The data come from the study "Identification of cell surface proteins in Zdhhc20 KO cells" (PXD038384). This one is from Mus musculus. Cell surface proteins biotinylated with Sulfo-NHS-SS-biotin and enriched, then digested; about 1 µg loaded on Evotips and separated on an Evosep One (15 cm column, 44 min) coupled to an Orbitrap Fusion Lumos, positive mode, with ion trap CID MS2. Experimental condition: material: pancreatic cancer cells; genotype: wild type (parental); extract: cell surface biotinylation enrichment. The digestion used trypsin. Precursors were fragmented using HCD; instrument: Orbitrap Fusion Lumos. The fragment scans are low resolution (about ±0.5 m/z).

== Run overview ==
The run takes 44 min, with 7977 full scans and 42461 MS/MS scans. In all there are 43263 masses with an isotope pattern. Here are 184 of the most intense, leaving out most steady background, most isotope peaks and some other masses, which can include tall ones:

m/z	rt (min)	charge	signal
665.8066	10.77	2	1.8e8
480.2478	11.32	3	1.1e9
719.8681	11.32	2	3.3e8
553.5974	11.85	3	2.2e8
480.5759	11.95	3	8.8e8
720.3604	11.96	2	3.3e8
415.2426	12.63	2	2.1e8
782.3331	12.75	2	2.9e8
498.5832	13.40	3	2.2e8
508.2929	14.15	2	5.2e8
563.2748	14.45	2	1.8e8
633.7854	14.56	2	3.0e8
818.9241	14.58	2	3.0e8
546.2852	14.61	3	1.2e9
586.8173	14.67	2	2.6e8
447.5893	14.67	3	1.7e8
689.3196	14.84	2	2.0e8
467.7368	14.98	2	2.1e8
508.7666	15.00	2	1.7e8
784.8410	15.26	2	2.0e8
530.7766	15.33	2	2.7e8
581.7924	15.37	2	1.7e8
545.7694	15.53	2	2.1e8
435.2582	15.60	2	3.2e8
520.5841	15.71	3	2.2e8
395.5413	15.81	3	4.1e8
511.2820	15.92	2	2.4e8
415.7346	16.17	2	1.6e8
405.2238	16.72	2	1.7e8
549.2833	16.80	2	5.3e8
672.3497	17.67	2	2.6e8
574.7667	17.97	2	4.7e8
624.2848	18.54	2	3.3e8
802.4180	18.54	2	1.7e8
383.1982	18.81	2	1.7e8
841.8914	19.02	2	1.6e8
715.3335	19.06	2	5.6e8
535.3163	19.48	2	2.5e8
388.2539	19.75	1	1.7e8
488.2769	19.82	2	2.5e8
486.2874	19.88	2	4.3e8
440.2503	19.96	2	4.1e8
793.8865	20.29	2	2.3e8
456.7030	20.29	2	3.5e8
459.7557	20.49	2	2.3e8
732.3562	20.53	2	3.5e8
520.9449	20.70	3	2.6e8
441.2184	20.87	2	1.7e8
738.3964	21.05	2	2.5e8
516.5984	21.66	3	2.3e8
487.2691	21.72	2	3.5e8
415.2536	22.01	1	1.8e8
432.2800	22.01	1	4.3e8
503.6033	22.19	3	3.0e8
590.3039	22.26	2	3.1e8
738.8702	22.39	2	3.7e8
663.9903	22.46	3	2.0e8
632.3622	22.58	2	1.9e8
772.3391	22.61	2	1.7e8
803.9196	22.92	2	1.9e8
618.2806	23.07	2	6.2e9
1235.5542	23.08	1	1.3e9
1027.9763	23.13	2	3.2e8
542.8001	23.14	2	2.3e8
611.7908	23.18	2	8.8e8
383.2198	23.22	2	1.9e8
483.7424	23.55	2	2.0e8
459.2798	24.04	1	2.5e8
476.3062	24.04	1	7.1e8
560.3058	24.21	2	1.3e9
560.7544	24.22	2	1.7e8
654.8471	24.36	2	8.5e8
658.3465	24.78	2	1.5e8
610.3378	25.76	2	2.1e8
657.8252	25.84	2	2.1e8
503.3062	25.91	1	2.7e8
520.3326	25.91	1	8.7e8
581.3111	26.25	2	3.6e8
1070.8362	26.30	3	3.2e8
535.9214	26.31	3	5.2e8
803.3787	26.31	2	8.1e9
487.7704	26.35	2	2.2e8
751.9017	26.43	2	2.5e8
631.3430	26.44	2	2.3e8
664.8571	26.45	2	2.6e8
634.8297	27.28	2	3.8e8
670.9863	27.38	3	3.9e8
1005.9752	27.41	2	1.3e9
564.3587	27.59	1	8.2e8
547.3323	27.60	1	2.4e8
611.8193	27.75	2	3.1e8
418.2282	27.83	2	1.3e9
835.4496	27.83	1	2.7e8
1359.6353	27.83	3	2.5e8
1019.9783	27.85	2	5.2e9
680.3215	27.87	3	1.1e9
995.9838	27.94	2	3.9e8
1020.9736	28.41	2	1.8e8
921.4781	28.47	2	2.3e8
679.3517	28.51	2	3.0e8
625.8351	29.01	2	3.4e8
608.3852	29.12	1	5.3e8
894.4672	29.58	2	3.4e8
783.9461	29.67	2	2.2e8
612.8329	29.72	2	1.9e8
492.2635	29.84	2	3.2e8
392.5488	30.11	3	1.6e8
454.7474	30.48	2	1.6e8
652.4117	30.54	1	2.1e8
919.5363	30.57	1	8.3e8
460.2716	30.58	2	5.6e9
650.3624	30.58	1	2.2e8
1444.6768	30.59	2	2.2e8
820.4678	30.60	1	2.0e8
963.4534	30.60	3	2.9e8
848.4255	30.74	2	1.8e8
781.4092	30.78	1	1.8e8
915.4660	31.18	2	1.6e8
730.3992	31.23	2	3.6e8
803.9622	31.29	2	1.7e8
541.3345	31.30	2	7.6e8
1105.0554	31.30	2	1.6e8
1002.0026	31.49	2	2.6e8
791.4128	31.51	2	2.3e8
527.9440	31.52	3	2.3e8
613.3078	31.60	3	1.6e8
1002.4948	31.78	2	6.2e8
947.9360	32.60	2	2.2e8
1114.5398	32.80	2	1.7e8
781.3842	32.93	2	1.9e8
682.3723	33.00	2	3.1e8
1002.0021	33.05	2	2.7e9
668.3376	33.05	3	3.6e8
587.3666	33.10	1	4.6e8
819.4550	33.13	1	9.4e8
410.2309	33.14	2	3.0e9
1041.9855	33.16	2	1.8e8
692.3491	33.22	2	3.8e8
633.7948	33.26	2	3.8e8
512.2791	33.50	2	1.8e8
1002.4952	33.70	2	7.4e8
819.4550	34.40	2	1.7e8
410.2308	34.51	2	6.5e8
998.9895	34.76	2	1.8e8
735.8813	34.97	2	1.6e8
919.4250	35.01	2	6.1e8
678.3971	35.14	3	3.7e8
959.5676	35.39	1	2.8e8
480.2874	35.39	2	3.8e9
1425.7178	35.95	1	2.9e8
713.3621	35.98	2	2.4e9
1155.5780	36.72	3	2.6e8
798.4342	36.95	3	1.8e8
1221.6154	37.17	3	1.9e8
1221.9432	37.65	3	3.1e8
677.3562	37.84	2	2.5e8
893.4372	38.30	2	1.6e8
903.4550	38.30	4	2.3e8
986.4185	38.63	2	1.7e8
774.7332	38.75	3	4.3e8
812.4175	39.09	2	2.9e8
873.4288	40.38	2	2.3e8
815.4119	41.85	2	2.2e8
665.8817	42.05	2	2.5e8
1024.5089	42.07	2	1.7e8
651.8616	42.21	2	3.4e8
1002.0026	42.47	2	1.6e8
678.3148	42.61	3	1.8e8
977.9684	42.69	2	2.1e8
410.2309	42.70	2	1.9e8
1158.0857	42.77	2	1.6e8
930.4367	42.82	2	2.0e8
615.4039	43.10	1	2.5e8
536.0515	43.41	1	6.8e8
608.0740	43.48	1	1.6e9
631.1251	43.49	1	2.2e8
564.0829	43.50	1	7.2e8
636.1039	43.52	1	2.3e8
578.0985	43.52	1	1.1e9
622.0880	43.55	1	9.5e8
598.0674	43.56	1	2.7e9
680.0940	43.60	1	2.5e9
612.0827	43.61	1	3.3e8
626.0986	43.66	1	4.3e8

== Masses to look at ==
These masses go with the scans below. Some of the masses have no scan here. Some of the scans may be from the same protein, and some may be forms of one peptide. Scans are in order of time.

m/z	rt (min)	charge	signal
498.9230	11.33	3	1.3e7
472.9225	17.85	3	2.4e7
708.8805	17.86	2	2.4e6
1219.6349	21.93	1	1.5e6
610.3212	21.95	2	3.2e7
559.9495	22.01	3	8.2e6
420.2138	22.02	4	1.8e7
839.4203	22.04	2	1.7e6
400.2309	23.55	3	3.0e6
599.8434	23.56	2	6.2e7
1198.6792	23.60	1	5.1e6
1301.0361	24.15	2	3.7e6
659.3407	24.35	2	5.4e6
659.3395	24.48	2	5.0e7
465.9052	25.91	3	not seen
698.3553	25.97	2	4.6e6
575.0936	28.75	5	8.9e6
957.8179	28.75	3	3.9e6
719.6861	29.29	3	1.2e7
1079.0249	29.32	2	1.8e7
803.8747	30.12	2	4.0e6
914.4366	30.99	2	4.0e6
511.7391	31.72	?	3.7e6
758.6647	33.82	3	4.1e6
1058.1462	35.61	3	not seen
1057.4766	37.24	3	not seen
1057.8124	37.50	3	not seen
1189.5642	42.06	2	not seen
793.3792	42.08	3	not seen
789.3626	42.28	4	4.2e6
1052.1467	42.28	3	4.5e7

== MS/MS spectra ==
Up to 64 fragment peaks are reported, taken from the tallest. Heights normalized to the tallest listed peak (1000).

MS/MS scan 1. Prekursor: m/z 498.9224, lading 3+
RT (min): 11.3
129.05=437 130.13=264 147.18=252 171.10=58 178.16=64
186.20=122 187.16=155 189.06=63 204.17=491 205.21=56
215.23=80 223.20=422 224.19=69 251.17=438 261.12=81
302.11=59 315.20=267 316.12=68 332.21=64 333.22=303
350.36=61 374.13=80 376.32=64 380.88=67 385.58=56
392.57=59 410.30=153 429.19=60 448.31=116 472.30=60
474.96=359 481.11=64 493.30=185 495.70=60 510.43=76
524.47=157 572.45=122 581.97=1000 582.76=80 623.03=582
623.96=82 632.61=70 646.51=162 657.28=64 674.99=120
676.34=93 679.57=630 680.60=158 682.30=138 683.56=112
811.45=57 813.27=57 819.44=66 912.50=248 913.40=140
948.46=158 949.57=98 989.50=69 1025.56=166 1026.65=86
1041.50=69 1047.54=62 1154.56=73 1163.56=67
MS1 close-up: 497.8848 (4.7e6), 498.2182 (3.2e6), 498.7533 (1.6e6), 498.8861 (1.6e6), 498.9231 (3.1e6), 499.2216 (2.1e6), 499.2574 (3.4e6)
Explained peaks:
y1-H2O: 129.05
y1: 147.18
y2-H2O: 186.20
y2-NH3: 187.16
y2: 204.17
a2: 223.20
b2: 251.17
y3-H2O: 315.20
b3-H2O: 332.21
y3: 333.22
b3: 350.36
b7++: 410.30
y4: 448.31
b8++: 474.96
precursor-H2O+++: 493.30
b9++: 524.47
b10++: 581.97
y11++: 623.03
b11++: 646.51
b12++: 674.99
y6: 676.34
y12++: 679.57
b7: 819.44
b8: 948.46
b8 M+1: 949.57
y9: 989.50
b9: 1047.54
Interpretation: HLVRPTDEVDEGK
Certainty: 99%
Protein: Plexin-B2 (Plxnb2, B2RXS4)

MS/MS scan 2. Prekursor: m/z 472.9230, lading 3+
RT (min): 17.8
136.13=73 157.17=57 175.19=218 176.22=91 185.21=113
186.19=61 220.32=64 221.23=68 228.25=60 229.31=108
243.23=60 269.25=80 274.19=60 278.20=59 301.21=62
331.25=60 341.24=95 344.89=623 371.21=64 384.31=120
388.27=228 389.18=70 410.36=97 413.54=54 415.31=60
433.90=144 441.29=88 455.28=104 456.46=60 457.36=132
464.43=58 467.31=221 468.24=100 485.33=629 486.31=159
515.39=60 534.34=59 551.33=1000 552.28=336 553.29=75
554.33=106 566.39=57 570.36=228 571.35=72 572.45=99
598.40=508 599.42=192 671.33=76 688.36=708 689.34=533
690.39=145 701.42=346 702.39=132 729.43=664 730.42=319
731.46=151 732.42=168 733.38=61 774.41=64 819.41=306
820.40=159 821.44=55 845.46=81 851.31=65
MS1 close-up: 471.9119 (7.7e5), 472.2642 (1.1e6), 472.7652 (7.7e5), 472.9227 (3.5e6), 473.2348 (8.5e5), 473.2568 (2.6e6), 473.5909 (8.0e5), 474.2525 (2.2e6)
Explained peaks:
Imm-Y: 136.13
y1-H2O: 157.17
y1: 175.19
b4++: 243.23
y2: 274.19
y5++: 344.89
y3-NH3: 371.21
b3: 384.31
y3: 388.27
y3 M+1: 389.18
y6++: 410.36
b7++: 433.90
a4: 457.36
b4: 485.33
b4 M+1: 486.31
b8++: 515.39
y4-NH3: 534.34
y4: 551.33
y4 M+1: 552.28
b9++: 572.45
b5: 598.40
b5 M+1: 599.42
y5-NH3: 671.33
y5: 688.36
b6: 729.43
b6 M+1: 730.42
y6: 819.41
y6 M+1: 820.40
Interpretation: RINTLMHYNVR
Certainty: 99%
Protein: Plexin-B2 (Plxnb2, B2RXS4)

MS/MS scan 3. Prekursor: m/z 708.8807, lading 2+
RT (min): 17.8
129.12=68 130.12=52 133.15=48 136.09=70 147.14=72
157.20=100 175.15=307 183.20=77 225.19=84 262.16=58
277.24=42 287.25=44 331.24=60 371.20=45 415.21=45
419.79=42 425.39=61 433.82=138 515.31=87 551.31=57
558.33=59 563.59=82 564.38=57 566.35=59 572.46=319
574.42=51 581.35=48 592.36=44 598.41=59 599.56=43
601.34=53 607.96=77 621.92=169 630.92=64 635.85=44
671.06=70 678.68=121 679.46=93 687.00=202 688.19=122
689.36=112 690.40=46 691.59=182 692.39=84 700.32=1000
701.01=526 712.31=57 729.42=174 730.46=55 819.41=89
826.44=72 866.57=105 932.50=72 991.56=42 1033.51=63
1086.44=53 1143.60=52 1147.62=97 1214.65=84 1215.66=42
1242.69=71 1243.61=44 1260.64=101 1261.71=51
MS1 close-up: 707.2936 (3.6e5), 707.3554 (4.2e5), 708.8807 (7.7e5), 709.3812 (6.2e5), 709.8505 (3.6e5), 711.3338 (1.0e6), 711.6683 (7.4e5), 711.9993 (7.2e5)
The same neutral mass as scan 2, at another charge and at about the same time. The peaks in common include scan 2's b5, b6, b7++, b8++, b9++, y1, y4 and y6.
Explained peaks:
a1: 129.12
Imm-Y: 136.09
y1-H2O: 157.20
y1: 175.15
y3-NH3: 371.20
b7++: 433.82
b8++: 515.31
y4: 551.31
b9++: 572.46
y9++: 574.42
b5-NH3: 581.35
b5: 598.41
b10++ or y10-H2O++: 621.92
y10++: 630.92
precursor-H2O++: 700.32
b6-NH3: 712.31
b6: 729.42
b6 M+1: 730.46
y6: 819.41
b7: 866.57
y7: 932.50
y8: 1033.51
b9: 1143.60
y9: 1147.62
a10: 1214.65
y10: 1260.64
y10 M+1: 1261.71
Interpretation: RINTLMHYNVR
Certainty: 99%
Protein: Plexin-B2 (Plxnb2, B2RXS4)

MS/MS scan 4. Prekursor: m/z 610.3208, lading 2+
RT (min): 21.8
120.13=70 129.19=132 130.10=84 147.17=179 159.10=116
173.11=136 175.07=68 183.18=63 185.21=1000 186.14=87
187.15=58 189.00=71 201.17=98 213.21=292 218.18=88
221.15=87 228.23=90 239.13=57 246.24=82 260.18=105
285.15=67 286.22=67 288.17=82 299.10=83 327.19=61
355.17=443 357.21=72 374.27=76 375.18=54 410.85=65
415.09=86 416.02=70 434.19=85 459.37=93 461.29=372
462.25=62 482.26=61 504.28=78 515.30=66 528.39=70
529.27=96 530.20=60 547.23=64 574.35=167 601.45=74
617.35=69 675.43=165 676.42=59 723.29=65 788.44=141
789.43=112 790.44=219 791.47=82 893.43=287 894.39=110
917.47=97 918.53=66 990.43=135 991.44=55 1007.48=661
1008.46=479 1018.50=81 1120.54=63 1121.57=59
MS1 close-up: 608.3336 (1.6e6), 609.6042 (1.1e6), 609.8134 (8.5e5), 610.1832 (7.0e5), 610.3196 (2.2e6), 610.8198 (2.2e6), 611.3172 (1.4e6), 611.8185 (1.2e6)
Explained peaks:
y1-H2O: 129.19
y1: 147.17
a2: 185.21
b2: 213.21
y2-H2O: 228.23
y2: 246.24
y5++: 288.17
a3: 299.10
b3: 327.19
y3-NH3: 357.21
y3: 374.27
y4: 461.29
y4 M+1: 462.25
y9++: 504.28
y5: 574.35
precursor-H2O++: 601.45
y6: 675.43
y6 M+1: 676.42
y7: 790.44
y7 M+1: 791.47
y8: 893.43
y8 M+1: 894.39
y9-NH3: 990.43
y9-NH3 M+1: 991.44
y9: 1007.48
y9 M+1: 1008.46
y10: 1120.54
Interpretation: VLNCDTISQVK
Certainty: 99%
Protein: Plexin-B2 (Plxnb2, B2RXS4)

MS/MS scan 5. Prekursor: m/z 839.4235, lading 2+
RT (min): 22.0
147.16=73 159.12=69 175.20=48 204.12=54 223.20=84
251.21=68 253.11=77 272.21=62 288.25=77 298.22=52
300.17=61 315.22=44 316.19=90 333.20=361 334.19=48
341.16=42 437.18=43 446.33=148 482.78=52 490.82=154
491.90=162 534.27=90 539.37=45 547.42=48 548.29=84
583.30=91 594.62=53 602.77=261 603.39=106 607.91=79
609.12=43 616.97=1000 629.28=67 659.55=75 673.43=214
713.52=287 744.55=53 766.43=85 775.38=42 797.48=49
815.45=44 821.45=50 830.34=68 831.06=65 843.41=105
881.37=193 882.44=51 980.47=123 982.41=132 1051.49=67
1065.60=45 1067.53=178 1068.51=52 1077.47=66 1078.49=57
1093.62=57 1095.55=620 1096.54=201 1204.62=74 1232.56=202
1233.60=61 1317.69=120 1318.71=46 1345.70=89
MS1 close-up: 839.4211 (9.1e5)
Explained peaks:
y1: 147.16
Imm-W: 159.12
b2: 253.11
y2-H2O: 315.22
y2-NH3: 316.19
y2: 333.20
y3: 446.33
b8++: 491.90
b9++: 548.29
y4: 583.30
b10++: 616.97
b11++: 673.43
y11++: 713.52
b6: 766.43
y6: 797.48
b7: 881.37
b7 M+1: 882.44
b8: 982.41
a9: 1067.53
b9-H2O: 1077.47
b9: 1095.55
b9 M+1: 1096.54
a10: 1204.62
b10: 1232.56
b10 M+1: 1233.60
a11: 1317.69
b11: 1345.70
Interpretation: HDIRDEDTIHIWK
Certainty: 99%
Protein: Plexin-B2 (Plxnb2, B2RXS4)

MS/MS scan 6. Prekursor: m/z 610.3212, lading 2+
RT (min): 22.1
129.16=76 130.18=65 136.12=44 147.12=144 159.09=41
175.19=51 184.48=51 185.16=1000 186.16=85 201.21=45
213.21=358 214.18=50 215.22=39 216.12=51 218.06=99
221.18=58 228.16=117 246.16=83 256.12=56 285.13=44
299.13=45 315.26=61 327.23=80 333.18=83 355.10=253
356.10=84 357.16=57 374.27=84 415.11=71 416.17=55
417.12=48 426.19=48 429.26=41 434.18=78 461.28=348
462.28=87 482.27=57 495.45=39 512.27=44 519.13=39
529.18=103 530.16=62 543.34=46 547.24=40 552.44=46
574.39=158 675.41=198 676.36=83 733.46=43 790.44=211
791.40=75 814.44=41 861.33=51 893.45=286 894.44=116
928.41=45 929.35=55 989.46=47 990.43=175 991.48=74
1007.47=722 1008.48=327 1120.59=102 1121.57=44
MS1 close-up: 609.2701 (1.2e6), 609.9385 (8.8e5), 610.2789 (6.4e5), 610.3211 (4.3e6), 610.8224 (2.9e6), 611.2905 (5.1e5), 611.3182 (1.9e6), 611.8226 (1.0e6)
The same precursor as scan 4 and at about the same time. Shared peaks include scan 4's y3, y4, y5, y6, y7, y8, y9 and y10.
Explained peaks:
y1-H2O: 129.16
y1: 147.12
a2: 185.16
b2: 213.21
y2-H2O: 228.16
y2: 246.16
a3: 299.13
b3: 327.23
y3: 374.27
y4: 461.28
y4 M+1: 462.28
y5: 574.39
y6: 675.41
y6 M+1: 676.36
y7: 790.44
y7 M+1: 791.40
y8: 893.45
y8 M+1: 894.44
y9-H2O: 989.46
y9-NH3: 990.43
y9-NH3 M+1: 991.48
y9: 1007.47
y9 M+1: 1008.48
y10: 1120.59
y10 M+1: 1121.57
Interpretation: VLNCDTISQVK
Certainty: 99%
Protein: Plexin-B2 (Plxnb2, B2RXS4)

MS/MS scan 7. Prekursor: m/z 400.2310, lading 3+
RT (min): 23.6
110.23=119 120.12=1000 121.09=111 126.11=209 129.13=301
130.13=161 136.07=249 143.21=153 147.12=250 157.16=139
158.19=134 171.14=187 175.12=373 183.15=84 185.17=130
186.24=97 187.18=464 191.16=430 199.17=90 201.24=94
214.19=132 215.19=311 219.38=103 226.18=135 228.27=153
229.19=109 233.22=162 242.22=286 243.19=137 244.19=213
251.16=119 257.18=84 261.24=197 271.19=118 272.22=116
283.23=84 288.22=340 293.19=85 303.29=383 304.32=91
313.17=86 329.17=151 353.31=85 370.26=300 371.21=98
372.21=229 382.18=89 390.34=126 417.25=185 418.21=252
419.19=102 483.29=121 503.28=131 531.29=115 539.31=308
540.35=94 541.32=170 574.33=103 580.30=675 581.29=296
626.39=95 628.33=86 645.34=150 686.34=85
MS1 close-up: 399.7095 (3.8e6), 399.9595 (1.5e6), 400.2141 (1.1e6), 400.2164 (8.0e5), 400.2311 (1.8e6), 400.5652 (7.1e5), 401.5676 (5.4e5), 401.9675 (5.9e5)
Explained peaks:
y1-H2O: 129.13
y1: 147.12
a2: 214.19
b2: 242.22
y2: 261.24
b3: 370.26
b3 M+1: 371.21
y3: 390.34
b4: 483.29
y4: 503.28
y5: 574.33
y6: 645.34
Interpretation: LQQIAAALENK
Certainty: 99%
Protein: Plexin-B2 (Plxnb2, B2RXS4)

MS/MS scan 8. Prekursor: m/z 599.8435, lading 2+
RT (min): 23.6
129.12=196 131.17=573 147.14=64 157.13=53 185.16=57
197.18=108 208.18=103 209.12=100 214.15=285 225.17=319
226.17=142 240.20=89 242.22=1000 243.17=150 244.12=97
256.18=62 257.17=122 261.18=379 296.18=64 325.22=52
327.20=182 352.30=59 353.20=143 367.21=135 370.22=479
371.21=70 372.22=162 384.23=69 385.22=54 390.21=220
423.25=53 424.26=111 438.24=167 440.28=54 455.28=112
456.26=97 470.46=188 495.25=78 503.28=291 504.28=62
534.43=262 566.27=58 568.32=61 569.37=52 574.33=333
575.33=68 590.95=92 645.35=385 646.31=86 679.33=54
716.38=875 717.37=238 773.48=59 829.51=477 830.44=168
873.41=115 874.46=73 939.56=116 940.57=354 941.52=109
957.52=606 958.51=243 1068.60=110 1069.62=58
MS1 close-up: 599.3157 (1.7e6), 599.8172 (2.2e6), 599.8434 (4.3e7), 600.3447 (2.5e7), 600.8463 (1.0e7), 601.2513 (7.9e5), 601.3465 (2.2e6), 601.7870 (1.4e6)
Same neutral mass as scan 7, at another charge and at about the same time. The peaks in common include that scan's b2, b3, y1, y2, y3, y4, y5 and y6.
Explained peaks:
y1-H2O: 129.12
y1: 147.14
a2: 214.15
b2-NH3: 225.17
b2: 242.22
y2: 261.18
b3-H2O: 352.30
b3-NH3: 353.20
b3: 370.22
b3 M+1: 371.21
y3-H2O: 372.22
y3: 390.21
a4: 455.28
y9-H2O++: 470.46
y4: 503.28
y4 M+1: 504.28
y10-H2O++: 534.43
y5: 574.33
y5 M+1: 575.33
precursor-H2O++: 590.95
y6: 645.35
y6 M+1: 646.31
b7-NH3: 679.33
y7: 716.38
y7 M+1: 717.37
y8: 829.51
y8 M+1: 830.44
y9-H2O: 939.56
y9: 957.52
y9 M+1: 958.51
y10-NH3: 1068.60
y10-NH3 M+1: 1069.62
Interpretation: LQQIAAALENK
Certainty: 99%
Protein: Plexin-B2 (Plxnb2, B2RXS4)

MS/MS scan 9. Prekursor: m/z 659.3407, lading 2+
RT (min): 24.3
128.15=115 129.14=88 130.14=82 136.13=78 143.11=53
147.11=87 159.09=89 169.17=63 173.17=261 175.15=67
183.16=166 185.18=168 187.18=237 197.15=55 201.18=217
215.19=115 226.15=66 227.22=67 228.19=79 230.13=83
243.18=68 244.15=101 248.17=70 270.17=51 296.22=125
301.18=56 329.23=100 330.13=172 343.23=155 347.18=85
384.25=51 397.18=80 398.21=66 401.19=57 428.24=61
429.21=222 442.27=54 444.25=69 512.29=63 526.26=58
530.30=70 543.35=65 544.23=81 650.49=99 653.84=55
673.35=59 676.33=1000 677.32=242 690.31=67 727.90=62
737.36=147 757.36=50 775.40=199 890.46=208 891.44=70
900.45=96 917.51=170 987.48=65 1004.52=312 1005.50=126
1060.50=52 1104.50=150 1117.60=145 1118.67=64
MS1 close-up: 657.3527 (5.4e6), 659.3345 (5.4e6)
Explained peaks:
y1: 147.11
a2: 173.17
b2-H2O: 183.16
b2: 201.18
y2-H2O: 230.13
y2: 248.17
b3-H2O: 296.22
y3-H2O: 329.23
y3: 347.18
b4: 428.24
b5-NH3: 526.26
b5: 543.35
precursor-H2O++: 650.49
y6: 676.33
y6 M+1: 677.32
y7-H2O: 757.36
y7: 775.40
y8: 890.46
y8 M+1: 891.44
y9-NH3: 987.48
y9: 1004.52
y9 M+1: 1005.50
y10: 1117.60
y10 M+1: 1118.67
Interpretation: VTLNDVPCEVTK
Certainty: 99%
Protein: Plexin-B2 (Plxnb2, B2RXS4)

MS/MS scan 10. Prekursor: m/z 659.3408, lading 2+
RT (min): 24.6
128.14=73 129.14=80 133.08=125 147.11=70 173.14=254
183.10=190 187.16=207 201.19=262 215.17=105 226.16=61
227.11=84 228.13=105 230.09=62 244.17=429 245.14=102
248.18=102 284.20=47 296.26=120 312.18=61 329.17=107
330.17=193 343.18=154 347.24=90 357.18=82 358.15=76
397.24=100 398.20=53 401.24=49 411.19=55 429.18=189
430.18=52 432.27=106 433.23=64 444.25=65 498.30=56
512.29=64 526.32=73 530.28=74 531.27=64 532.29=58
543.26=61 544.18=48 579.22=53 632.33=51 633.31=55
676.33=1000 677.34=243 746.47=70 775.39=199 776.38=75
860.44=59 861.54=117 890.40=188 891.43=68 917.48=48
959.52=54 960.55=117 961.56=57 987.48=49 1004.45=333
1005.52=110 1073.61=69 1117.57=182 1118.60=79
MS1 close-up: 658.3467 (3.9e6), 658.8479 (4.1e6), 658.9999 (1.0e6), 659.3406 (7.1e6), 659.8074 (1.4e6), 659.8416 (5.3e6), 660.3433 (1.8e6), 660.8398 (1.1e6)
The same precursor as scan 9 and at about the same time. Shared peaks include that scan's y1, y2, y3, y6, y7, y8, y9 and y10.
Explained peaks:
y1-H2O: 129.14
y1: 147.11
a2: 173.14
b2-H2O: 183.10
b2: 201.19
y2-H2O: 230.09
y2: 248.18
b3-H2O: 296.26
y3-H2O: 329.17
y3-NH3: 330.17
y3: 347.24
b4-NH3: 411.19
b5-NH3: 526.32
b5: 543.26
y5: 579.22
y6: 676.33
y6 M+1: 677.34
y7: 775.39
y7 M+1: 776.38
y8: 890.40
y8 M+1: 891.43
y9-NH3: 987.48
y9: 1004.45
y9 M+1: 1005.52
y10: 1117.57
y10 M+1: 1118.60
Interpretation: VTLNDVPCEVTK
Certainty: 99%
Protein: Plexin-B2 (Plxnb2, B2RXS4)

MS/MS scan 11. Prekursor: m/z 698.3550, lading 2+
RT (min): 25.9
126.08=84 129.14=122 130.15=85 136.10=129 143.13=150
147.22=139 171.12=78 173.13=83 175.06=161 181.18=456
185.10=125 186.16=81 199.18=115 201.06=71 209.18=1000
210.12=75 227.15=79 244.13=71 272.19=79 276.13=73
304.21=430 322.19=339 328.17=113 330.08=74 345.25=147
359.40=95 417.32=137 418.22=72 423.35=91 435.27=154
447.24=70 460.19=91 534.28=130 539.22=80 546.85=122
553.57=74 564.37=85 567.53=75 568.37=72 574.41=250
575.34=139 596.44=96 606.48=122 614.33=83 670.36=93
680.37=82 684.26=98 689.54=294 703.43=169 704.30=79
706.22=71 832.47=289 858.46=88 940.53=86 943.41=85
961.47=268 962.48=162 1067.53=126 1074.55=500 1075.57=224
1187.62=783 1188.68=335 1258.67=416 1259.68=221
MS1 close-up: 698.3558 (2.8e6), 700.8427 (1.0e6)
Explained peaks:
a2: 181.18
b2: 209.18
y2: 304.21
b3: 322.19
b4-H2O: 417.32
b4: 435.27
y3: 460.19
b9++: 546.85
b5: 564.37
y4: 574.41
b10++: 596.44
precursor-H2O++: 689.54
y5: 703.43
y5 M+1: 704.30
y6: 832.47
y7-H2O: 943.41
y7: 961.47
y7 M+1: 962.48
y8: 1074.55
y9: 1187.62
y9 M+1: 1188.68
y10: 1258.67
y10 M+1: 1259.68
Interpretation: HALLEEENRVW
Certainty: 99%
Protein: Plexin-B2 (Plxnb2, B2RXS4)

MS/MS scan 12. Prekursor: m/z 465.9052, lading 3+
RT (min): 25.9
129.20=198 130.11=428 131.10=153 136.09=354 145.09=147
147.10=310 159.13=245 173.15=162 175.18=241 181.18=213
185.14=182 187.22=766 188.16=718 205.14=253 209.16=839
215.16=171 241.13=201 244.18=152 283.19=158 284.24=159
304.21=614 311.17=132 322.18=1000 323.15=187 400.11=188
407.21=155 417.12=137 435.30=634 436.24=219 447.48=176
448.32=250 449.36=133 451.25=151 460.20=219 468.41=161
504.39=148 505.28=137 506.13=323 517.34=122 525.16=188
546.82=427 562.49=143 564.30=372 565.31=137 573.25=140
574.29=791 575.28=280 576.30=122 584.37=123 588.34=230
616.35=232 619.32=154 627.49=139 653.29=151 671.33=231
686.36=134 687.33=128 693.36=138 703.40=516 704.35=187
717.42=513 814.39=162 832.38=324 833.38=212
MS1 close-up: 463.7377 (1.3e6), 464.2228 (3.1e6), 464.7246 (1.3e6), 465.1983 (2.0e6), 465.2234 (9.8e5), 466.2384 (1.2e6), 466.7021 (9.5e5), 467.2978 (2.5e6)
Same neutral mass as scan 11, in a different charge state and at about the same time. Recurring here: scan 11's b3, b4, b5, b9++, y2, y4, y5 and y6.
Explained peaks:
Imm-W: 159.13
a2: 181.18
y1: 205.14
b2: 209.16
y2: 304.21
b3: 322.18
b4: 435.30
b4 M+1: 436.24
b9++: 546.82
b5: 564.30
b5 M+1: 565.31
y4: 574.29
y4 M+1: 575.28
y5-NH3: 686.36
b6: 693.36
y5: 703.40
y5 M+1: 704.35
y6: 832.38
y6 M+1: 833.38
Interpretation: HALLEEENRVW
Certainty: 99%
Protein: Plexin-B2 (Plxnb2, B2RXS4)

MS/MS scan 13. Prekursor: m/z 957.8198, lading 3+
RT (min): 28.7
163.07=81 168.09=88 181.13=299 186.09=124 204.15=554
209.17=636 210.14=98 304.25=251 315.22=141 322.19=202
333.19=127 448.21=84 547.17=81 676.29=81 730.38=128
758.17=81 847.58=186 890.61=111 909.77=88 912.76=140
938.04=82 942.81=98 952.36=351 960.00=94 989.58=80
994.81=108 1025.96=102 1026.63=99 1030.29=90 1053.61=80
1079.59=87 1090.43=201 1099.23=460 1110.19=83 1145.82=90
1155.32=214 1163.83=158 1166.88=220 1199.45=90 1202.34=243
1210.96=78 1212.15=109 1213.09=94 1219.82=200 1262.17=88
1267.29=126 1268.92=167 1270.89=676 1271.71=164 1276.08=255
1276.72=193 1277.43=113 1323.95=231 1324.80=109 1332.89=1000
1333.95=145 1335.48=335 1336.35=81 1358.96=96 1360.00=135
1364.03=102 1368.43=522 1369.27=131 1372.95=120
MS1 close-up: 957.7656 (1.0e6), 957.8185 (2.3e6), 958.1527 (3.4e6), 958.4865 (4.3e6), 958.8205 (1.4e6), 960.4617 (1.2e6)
Relative to scan 1, this peptide measures about 1376.69 Da heavier. Shared peaks include that scan's y2, y3, y4, y6 and y9.
Explained peaks:
a2: 181.13
y2-H2O: 186.09
y2: 204.15
b2: 209.17
b3-H2O: 304.25
y3-H2O: 315.22
b3: 322.19
y3: 333.19
y4: 448.21
y5: 547.17
y6: 676.29
b12++: 758.17
y15++: 890.61
y9: 989.58
y17++: 1025.96
y20-NH3++: 1210.96
y21++: 1276.08
Interpretation: HALLEEENRVWHLVRPTDEVDEGK
Certainty: 99%
Protein: Plexin-B2 (Plxnb2, B2RXS4)

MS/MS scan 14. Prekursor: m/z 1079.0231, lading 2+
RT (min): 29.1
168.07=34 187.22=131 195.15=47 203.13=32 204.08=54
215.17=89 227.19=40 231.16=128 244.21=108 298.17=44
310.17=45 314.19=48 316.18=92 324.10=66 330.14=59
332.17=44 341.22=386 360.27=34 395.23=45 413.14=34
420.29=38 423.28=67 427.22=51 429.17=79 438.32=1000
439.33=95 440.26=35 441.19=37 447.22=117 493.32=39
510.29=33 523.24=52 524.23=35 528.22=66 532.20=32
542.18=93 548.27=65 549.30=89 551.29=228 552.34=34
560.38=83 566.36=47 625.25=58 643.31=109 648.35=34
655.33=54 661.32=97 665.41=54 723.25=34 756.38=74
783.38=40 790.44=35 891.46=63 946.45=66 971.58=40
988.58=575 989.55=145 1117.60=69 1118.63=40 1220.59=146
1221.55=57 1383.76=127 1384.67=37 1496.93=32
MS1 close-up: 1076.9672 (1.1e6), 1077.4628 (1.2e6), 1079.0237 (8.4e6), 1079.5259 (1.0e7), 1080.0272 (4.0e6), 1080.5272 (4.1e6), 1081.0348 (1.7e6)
Explained peaks:
a2: 187.22
b2: 215.17
y2-NH3: 227.19
y2: 244.21
b3-H2O: 298.17
b3: 316.18
y3: 341.22
y4-H2O: 420.29
b4-H2O: 427.22
y4: 438.32
y4 M+1: 439.33
b5-H2O: 528.22
y5-H2O: 548.27
y5-NH3: 549.30
y5: 566.36
b6-H2O: 643.31
y6-NH3: 648.35
b6: 661.32
y6: 665.41
b7-H2O: 756.38
y8: 891.46
y9-NH3: 971.58
y9: 988.58
y9 M+1: 989.55
y10: 1117.60
y10 M+1: 1118.63
y11: 1220.59
y11 M+1: 1221.55
y12: 1383.76
y12 M+1: 1384.67
Interpretation: TLTETDLYCEPPEVQPPPK
Certainty: 99%
Protein: Plexin-B2 (Plxnb2, B2RXS4)

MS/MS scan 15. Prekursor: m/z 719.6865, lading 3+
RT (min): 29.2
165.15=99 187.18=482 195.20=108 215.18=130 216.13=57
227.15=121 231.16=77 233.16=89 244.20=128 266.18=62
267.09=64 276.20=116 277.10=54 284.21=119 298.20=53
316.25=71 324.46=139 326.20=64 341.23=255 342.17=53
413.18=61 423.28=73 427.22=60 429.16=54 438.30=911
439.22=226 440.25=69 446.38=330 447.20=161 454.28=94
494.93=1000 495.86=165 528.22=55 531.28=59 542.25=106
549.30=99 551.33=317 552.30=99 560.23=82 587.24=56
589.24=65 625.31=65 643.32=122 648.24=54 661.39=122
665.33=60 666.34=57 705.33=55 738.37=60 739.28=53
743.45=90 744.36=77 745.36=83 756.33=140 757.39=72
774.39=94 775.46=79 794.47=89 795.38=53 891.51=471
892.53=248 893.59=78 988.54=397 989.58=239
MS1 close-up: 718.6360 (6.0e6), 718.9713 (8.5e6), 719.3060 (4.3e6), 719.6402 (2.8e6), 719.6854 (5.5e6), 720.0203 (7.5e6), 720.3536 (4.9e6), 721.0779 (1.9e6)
The same neutral mass as scan 14, at another charge and at about the same time. The peaks in common include scan 14's b3, b6, y2, y3, y4, y6, y8 and y9.
Explained peaks:
a2: 187.18
b2: 215.18
y2-NH3: 227.15
y2: 244.20
b3-H2O: 298.20
b3: 316.25
y3: 341.23
b4-H2O: 427.22
y4: 438.30
y4 M+1: 439.22
y8++: 446.38
y9++: 494.93
b5-H2O: 528.22
y5-NH3: 549.30
b6-H2O: 643.32
b6: 661.39
y6: 665.33
b7-H2O: 756.33
b7-H2O M+1: 757.39
b7: 774.39
y7: 794.47
y7 M+1: 795.38
y8: 891.51
y8 M+1: 892.53
y9: 988.54
y9 M+1: 989.58
Interpretation: TLTETDLYCEPPEVQPPPK
Certainty: 99%
Protein: Plexin-B2 (Plxnb2, B2RXS4)

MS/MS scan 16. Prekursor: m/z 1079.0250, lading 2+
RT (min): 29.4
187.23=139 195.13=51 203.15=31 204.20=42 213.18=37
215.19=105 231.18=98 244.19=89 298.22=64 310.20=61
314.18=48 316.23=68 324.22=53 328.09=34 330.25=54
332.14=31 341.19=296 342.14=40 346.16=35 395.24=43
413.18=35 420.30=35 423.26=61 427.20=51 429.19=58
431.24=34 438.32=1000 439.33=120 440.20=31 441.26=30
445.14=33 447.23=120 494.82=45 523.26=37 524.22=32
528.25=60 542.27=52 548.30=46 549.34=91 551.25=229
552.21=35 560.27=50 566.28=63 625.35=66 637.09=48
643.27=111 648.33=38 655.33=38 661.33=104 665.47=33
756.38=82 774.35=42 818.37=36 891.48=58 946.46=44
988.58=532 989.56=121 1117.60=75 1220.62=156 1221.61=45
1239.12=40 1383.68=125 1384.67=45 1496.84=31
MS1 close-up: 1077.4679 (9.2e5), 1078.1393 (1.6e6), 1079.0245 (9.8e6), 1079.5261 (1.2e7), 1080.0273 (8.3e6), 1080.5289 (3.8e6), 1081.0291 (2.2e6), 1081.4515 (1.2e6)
Same neutral mass as scan 15, in a different charge state and at about the same time. Shared peaks include that scan's b7, y2, y3, y4, y6, y8, y9 and y9++.
Explained peaks:
a2: 187.23
b2: 215.19
y2: 244.19
b3-H2O: 298.22
b3: 316.23
y3-NH3: 324.22
y3: 341.19
y4-H2O: 420.30
b4-H2O: 427.20
y4: 438.32
y4 M+1: 439.33
b4: 445.14
y9++: 494.82
b5-H2O: 528.25
y5-H2O: 548.30
y5-NH3: 549.34
y5: 566.28
b6-H2O: 643.27
y6-NH3: 648.33
b6: 661.33
y6: 665.47
b7-H2O: 756.38
b7: 774.35
y8: 891.48
y9: 988.58
y9 M+1: 989.56
y10: 1117.60
y11: 1220.62
y11 M+1: 1221.61
y12: 1383.68
y12 M+1: 1384.67
y13: 1496.84
Interpretation: TLTETDLYCEPPEVQPPPK
Certainty: 99%
Protein: Plexin-B2 (Plxnb2, B2RXS4)

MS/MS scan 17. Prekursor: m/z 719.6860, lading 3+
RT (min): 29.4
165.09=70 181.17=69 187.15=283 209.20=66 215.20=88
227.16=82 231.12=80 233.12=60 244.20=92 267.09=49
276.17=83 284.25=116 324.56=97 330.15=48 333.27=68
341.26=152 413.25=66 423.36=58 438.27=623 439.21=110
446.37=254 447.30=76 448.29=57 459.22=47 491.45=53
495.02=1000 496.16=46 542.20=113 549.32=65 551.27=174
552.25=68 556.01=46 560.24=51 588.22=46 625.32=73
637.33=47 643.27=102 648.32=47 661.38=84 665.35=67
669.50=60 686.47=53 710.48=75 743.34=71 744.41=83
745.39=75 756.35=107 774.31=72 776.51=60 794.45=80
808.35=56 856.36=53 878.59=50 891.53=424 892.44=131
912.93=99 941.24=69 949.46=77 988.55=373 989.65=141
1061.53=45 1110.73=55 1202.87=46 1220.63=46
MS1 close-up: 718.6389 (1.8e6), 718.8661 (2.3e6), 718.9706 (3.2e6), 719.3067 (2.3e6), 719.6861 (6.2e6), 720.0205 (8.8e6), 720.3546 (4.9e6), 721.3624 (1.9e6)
The same neutral mass as scan 16, at another charge and at about the same time. The peaks in common include scan 16's y2, y3, y4, y6, y8, y9, y9++ and y11.
Explained peaks:
a2: 187.15
b2: 215.20
y2-NH3: 227.16
y2: 244.20
y6++: 333.27
y3: 341.26
y4: 438.27
y4 M+1: 439.21
y8++: 446.37
y9++: 495.02
y5-NH3: 549.32
b6-H2O: 643.27
b6: 661.38
y6: 665.35
b7-H2O: 756.35
b7: 774.31
y7-H2O: 776.51
y7: 794.45
y8: 891.53
y8 M+1: 892.44
y16-NH3++ or y16-H2O++: 912.93
y9: 988.55
y9 M+1: 989.65
y11: 1220.63
Interpretation: TLTETDLYCEPPEVQPPPK
Certainty: 99%
Protein: Plexin-B2 (Plxnb2, B2RXS4)

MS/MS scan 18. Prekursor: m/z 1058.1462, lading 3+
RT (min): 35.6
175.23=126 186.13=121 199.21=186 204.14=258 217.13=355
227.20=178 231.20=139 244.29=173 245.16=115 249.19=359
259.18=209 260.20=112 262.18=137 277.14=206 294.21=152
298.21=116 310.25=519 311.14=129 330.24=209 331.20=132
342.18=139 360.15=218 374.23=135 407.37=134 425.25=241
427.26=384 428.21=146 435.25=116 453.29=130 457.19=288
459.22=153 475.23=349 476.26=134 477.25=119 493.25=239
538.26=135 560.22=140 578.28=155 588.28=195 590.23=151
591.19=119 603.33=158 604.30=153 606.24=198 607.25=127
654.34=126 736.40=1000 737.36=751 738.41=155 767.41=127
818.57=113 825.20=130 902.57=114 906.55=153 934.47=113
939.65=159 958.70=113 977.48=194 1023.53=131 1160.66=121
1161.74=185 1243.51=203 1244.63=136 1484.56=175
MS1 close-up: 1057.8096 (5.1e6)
Explained peaks:
a2: 249.19
b2-H2O: 259.18
b2: 277.14
y2: 310.25
b3-H2O: 360.15
y3: 425.25
b4-H2O: 475.23
b4-H2O M+1: 476.26
b4: 493.25
y4: 538.26
a5: 578.28
b5-H2O: 588.28
b5: 606.24
y6: 736.40
y8: 906.55
y17++: 958.70
y9: 977.48
b20++: 1161.74
y11: 1243.51
y11 M+1: 1244.63
Interpretation: EFTDLMIEM[Oxidation]EDQTNDVHEAGIPTLDYK isolated at M+2
Certainty: 85%
Other possibilities: EFTDLMIEM[Oxidation]EDQTN[Deamidated]DVHEAGIPTLDYK isolated at M+1, 5%
Either deamidation, or the instrument picked a heavier isotope.
Protein: Plexin-B2 (Plxnb2, B2RXS4)

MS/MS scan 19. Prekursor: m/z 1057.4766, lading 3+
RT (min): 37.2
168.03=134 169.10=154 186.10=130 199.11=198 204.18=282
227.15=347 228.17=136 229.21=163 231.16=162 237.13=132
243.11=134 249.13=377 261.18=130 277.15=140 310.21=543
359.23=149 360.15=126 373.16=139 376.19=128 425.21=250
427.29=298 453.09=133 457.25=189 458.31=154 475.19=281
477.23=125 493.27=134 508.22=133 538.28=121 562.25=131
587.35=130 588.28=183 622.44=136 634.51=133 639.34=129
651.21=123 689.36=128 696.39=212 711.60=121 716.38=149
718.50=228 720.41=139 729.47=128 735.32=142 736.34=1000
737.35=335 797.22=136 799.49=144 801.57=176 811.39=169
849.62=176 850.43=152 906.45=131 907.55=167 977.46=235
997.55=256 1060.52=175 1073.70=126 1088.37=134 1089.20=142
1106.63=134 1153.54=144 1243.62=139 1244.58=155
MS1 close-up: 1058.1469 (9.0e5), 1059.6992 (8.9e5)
Explained peaks:
a2: 249.13
b2: 277.15
y2: 310.21
y3: 425.21
b4-H2O: 475.19
b4: 493.27
y4: 538.28
b5-H2O: 588.28
y5: 639.34
y13++: 729.47
y6: 736.34
y7: 849.62
y8: 906.45
y9: 977.46
y10: 1106.63
y11: 1243.62
Interpretation: EFTDLMIEM[Oxidation]EDQTNDVHEAGIPTLDYK
Certainty: 60%
Other possibilities: EFTDLM[Oxidation]IEMEDQTNDVHEAGIPTLDYK, 40%
The fragments leave the site open.
Protein: Plexin-B2 (Plxnb2, B2RXS4)

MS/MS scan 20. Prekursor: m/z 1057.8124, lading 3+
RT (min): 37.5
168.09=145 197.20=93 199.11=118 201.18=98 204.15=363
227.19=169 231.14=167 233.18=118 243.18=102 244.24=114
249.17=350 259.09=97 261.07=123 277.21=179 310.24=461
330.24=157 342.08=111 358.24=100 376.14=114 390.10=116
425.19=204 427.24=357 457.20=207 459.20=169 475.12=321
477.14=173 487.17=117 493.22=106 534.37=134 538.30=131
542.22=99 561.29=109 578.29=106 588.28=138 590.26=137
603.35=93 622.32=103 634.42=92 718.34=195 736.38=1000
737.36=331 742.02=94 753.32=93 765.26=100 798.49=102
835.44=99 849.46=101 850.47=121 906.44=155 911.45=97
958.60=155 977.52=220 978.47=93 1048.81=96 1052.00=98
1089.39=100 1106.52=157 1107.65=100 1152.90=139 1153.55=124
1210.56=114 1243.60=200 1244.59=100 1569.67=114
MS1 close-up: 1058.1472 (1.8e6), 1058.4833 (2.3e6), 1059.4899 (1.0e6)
Explained peaks:
a2: 249.17
b2-H2O: 259.09
b2: 277.21
y2: 310.24
y3: 425.19
b4-H2O: 475.12
b4: 493.22
y4: 538.30
a5: 578.29
b5-H2O: 588.28
y5-NH3 or y11++: 622.32
y6-H2O: 718.34
y6: 736.38
y6 M+1: 737.36
b6: 753.32
y7: 849.46
y8: 906.44
y17++: 958.60
y9: 977.52
y9 M+1: 978.47
y10: 1106.52
y10 M+1: 1107.65
y11: 1243.60
y11 M+1: 1244.59
Interpretation: EFTDLM[Oxidation]IEMEDQTNDVHEAGIPTLDYK isolated at M+1
Certainty: 70%
Other possibilities: EFTDLMIEM[Oxidation]EDQTNDVHEAGIPTLDYK isolated at M+1, 30%
The fragments leave the site open.
Protein: Plexin-B2 (Plxnb2, B2RXS4)

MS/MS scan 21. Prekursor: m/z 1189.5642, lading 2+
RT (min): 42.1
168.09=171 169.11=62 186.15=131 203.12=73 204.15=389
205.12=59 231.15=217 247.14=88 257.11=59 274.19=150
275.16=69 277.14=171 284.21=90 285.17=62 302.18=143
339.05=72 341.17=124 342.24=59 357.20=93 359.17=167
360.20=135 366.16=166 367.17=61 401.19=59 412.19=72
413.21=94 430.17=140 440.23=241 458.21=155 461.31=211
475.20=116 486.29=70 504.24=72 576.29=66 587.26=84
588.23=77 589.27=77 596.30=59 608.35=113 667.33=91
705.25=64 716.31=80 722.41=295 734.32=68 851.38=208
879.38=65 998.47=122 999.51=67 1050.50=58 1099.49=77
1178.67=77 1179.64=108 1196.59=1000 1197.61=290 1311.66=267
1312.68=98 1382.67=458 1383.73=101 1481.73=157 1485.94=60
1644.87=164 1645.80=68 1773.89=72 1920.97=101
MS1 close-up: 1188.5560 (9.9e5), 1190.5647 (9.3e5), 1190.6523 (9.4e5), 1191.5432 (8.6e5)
Explained peaks:
a2: 203.12
b2: 231.15
a3: 274.19
b3-H2O: 284.21
b3: 302.18
b4-H2O: 341.17
b4: 359.17
y4: 360.20
a5: 430.17
b5-H2O: 440.23
b5: 458.21
y5: 461.31
b6-H2O: 587.26
y6: 608.35
y7-NH3: 705.25
b7-H2O: 716.31
y7: 722.41
b7: 734.32
y8: 851.38
b8-H2O: 879.38
y9: 998.47
y9 M+1: 999.51
b10-NH3: 1050.50
y10: 1099.49
y11-H2O: 1178.67
y11-NH3: 1179.64
y11: 1196.59
y11 M+1: 1197.61
y12: 1311.66
y12 M+1: 1312.68
y13: 1382.67
y13 M+1: 1383.73
y14: 1481.73
y15: 1644.87
y15 M+1: 1645.80
y16: 1773.89
y17: 1920.97
Interpretation: TEAGVFEYVADPTFENFTGGVK
Certainty: 99%
Protein: Plexin-B2 (Plxnb2, B2RXS4)

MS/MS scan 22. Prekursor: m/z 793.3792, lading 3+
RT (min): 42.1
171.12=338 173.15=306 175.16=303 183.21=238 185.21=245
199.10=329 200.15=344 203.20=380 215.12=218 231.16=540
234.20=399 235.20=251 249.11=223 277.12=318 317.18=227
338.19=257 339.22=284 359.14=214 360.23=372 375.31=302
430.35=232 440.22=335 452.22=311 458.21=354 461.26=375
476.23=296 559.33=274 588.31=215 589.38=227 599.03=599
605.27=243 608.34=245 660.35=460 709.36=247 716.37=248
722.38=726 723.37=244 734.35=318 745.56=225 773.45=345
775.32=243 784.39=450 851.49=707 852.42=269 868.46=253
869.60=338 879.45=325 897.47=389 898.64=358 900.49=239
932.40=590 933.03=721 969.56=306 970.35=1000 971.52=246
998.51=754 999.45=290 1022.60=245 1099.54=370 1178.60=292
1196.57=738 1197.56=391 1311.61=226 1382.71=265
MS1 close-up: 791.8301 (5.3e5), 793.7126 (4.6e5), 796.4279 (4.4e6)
Same neutral mass as scan 21, in a different charge state and at about the same time. The peaks in common include that scan's y6, y7, y8, y9, y10, y11, y12 and y13.
Explained peaks:
a2: 203.20
b2 or y5++: 231.16
b4: 359.14
y4: 360.23
b5-H2O: 440.22
b5: 458.21
y5: 461.26
b6-NH3: 588.31
y11++: 599.03
b6: 605.27
y6: 608.34
b7-H2O: 716.37
y7: 722.38
y7 M+1: 723.37
b7: 734.35
y8: 851.49
y8 M+1: 852.42
b8: 897.47
y9: 998.51
y9 M+1: 999.45
y10: 1099.54
y11-H2O: 1178.60
y11: 1196.57
y11 M+1: 1197.56
y12: 1311.61
y13: 1382.71
Interpretation: TEAGVFEYVADPTFENFTGGVK
Certainty: 99%
Protein: Plexin-B2 (Plxnb2, B2RXS4)

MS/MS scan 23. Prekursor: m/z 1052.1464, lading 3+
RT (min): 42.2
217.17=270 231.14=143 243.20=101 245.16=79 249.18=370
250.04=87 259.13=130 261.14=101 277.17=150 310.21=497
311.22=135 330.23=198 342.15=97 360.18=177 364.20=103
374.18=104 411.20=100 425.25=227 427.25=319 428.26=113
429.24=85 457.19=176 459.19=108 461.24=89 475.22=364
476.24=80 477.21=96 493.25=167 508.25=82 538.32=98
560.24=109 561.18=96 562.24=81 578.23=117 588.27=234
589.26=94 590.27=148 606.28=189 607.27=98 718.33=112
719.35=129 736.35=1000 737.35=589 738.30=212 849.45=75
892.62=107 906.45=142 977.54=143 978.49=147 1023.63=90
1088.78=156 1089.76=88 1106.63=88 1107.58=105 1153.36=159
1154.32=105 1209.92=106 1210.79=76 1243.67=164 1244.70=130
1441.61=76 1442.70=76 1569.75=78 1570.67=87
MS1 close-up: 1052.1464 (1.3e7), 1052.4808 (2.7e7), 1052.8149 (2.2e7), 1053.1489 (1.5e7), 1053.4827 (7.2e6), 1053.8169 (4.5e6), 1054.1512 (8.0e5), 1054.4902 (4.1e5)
Explained peaks:
a2: 249.18
b2-H2O: 259.13
b2: 277.17
y2: 310.21
b3-H2O: 360.18
y3: 425.25
b4-H2O: 475.22
b4-H2O M+1: 476.24
b4: 493.25
y4: 538.32
b5-H2O: 588.27
b5-H2O M+1: 589.26
b5: 606.28
b5 M+1: 607.27
y6-H2O: 718.33
b6-H2O or y6-NH3: 719.35
y6: 736.35
y8: 906.45
y9: 977.54
y19++: 1088.78
y10: 1106.63
y20++ or b20++: 1153.36
y21++ or b21++: 1209.92
y11: 1243.67
y11 M+1: 1244.70
Interpretation: EFTDLMIEMEDQTNDVHEAGIPTLDYK
Certainty: 99%
Protein: Plexin-B2 (Plxnb2, B2RXS4)

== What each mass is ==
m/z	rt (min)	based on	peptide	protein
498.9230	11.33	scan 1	HLVRPTDEVDEGK	Plxnb2
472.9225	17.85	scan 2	RINTLMHYNVR	Plxnb2
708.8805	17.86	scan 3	RINTLMHYNVR	Plxnb2
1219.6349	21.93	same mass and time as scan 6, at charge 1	VLNCDTISQVK	Plxnb2
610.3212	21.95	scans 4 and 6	VLNCDTISQVK	Plxnb2
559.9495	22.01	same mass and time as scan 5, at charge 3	HDIRDEDTIHIWK	Plxnb2
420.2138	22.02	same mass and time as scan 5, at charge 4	HDIRDEDTIHIWK	Plxnb2
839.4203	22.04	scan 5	HDIRDEDTIHIWK	Plxnb2
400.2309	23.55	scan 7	LQQIAAALENK	Plxnb2
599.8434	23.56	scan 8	LQQIAAALENK	Plxnb2
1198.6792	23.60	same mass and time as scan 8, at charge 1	LQQIAAALENK	Plxnb2
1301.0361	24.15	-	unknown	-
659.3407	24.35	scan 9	VTLNDVPCEVTK	Plxnb2
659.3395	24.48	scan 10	VTLNDVPCEVTK	Plxnb2
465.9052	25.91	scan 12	HALLEEENRVW	Plxnb2
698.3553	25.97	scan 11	HALLEEENRVW	Plxnb2
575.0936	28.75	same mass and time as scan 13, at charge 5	HALLEEENRVWHLVRPTDEVDEGK	Plxnb2
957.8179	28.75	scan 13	HALLEEENRVWHLVRPTDEVDEGK	Plxnb2
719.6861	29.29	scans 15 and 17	TLTETDLYCEPPEVQPPPK	Plxnb2
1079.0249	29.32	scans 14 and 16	TLTETDLYCEPPEVQPPPK	Plxnb2
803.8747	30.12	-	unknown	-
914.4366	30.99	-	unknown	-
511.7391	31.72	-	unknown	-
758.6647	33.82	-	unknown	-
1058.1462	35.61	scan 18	EFTDLMIEM[Oxidation]EDQTNDVHEAGIPTLDYK isolated at M+2	Plxnb2
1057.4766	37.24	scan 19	EFTDLMIEM[Oxidation]EDQTNDVHEAGIPTLDYK (site uncertain)	Plxnb2
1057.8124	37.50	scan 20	EFTDLM[Oxidation]IEMEDQTNDVHEAGIPTLDYK isolated at M+1 (site uncertain)	Plxnb2
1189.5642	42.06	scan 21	TEAGVFEYVADPTFENFTGGVK	Plxnb2
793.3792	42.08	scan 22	TEAGVFEYVADPTFENFTGGVK	Plxnb2
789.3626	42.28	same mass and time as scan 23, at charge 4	EFTDLMIEMEDQTNDVHEAGIPTLDYK	Plxnb2
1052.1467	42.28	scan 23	EFTDLMIEMEDQTNDVHEAGIPTLDYK	Plxnb2

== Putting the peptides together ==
- Scans 1, 2, 3, 4, 5, 6, 7, 8, 9, 10, 11, 12, 13, 14, 15, 16, 17, 18, 19, 20, 21, 22 and 23: 11 peptides of Plexin-B2 (Plxnb2, B2RXS4). These scans cover residues 933-944, 1088-1109, 1145-1163, 1256-1282, 1485-1495, 1545-1555, 1583-1606, 1672-1684 and 1828-1838 of its 1842 residues.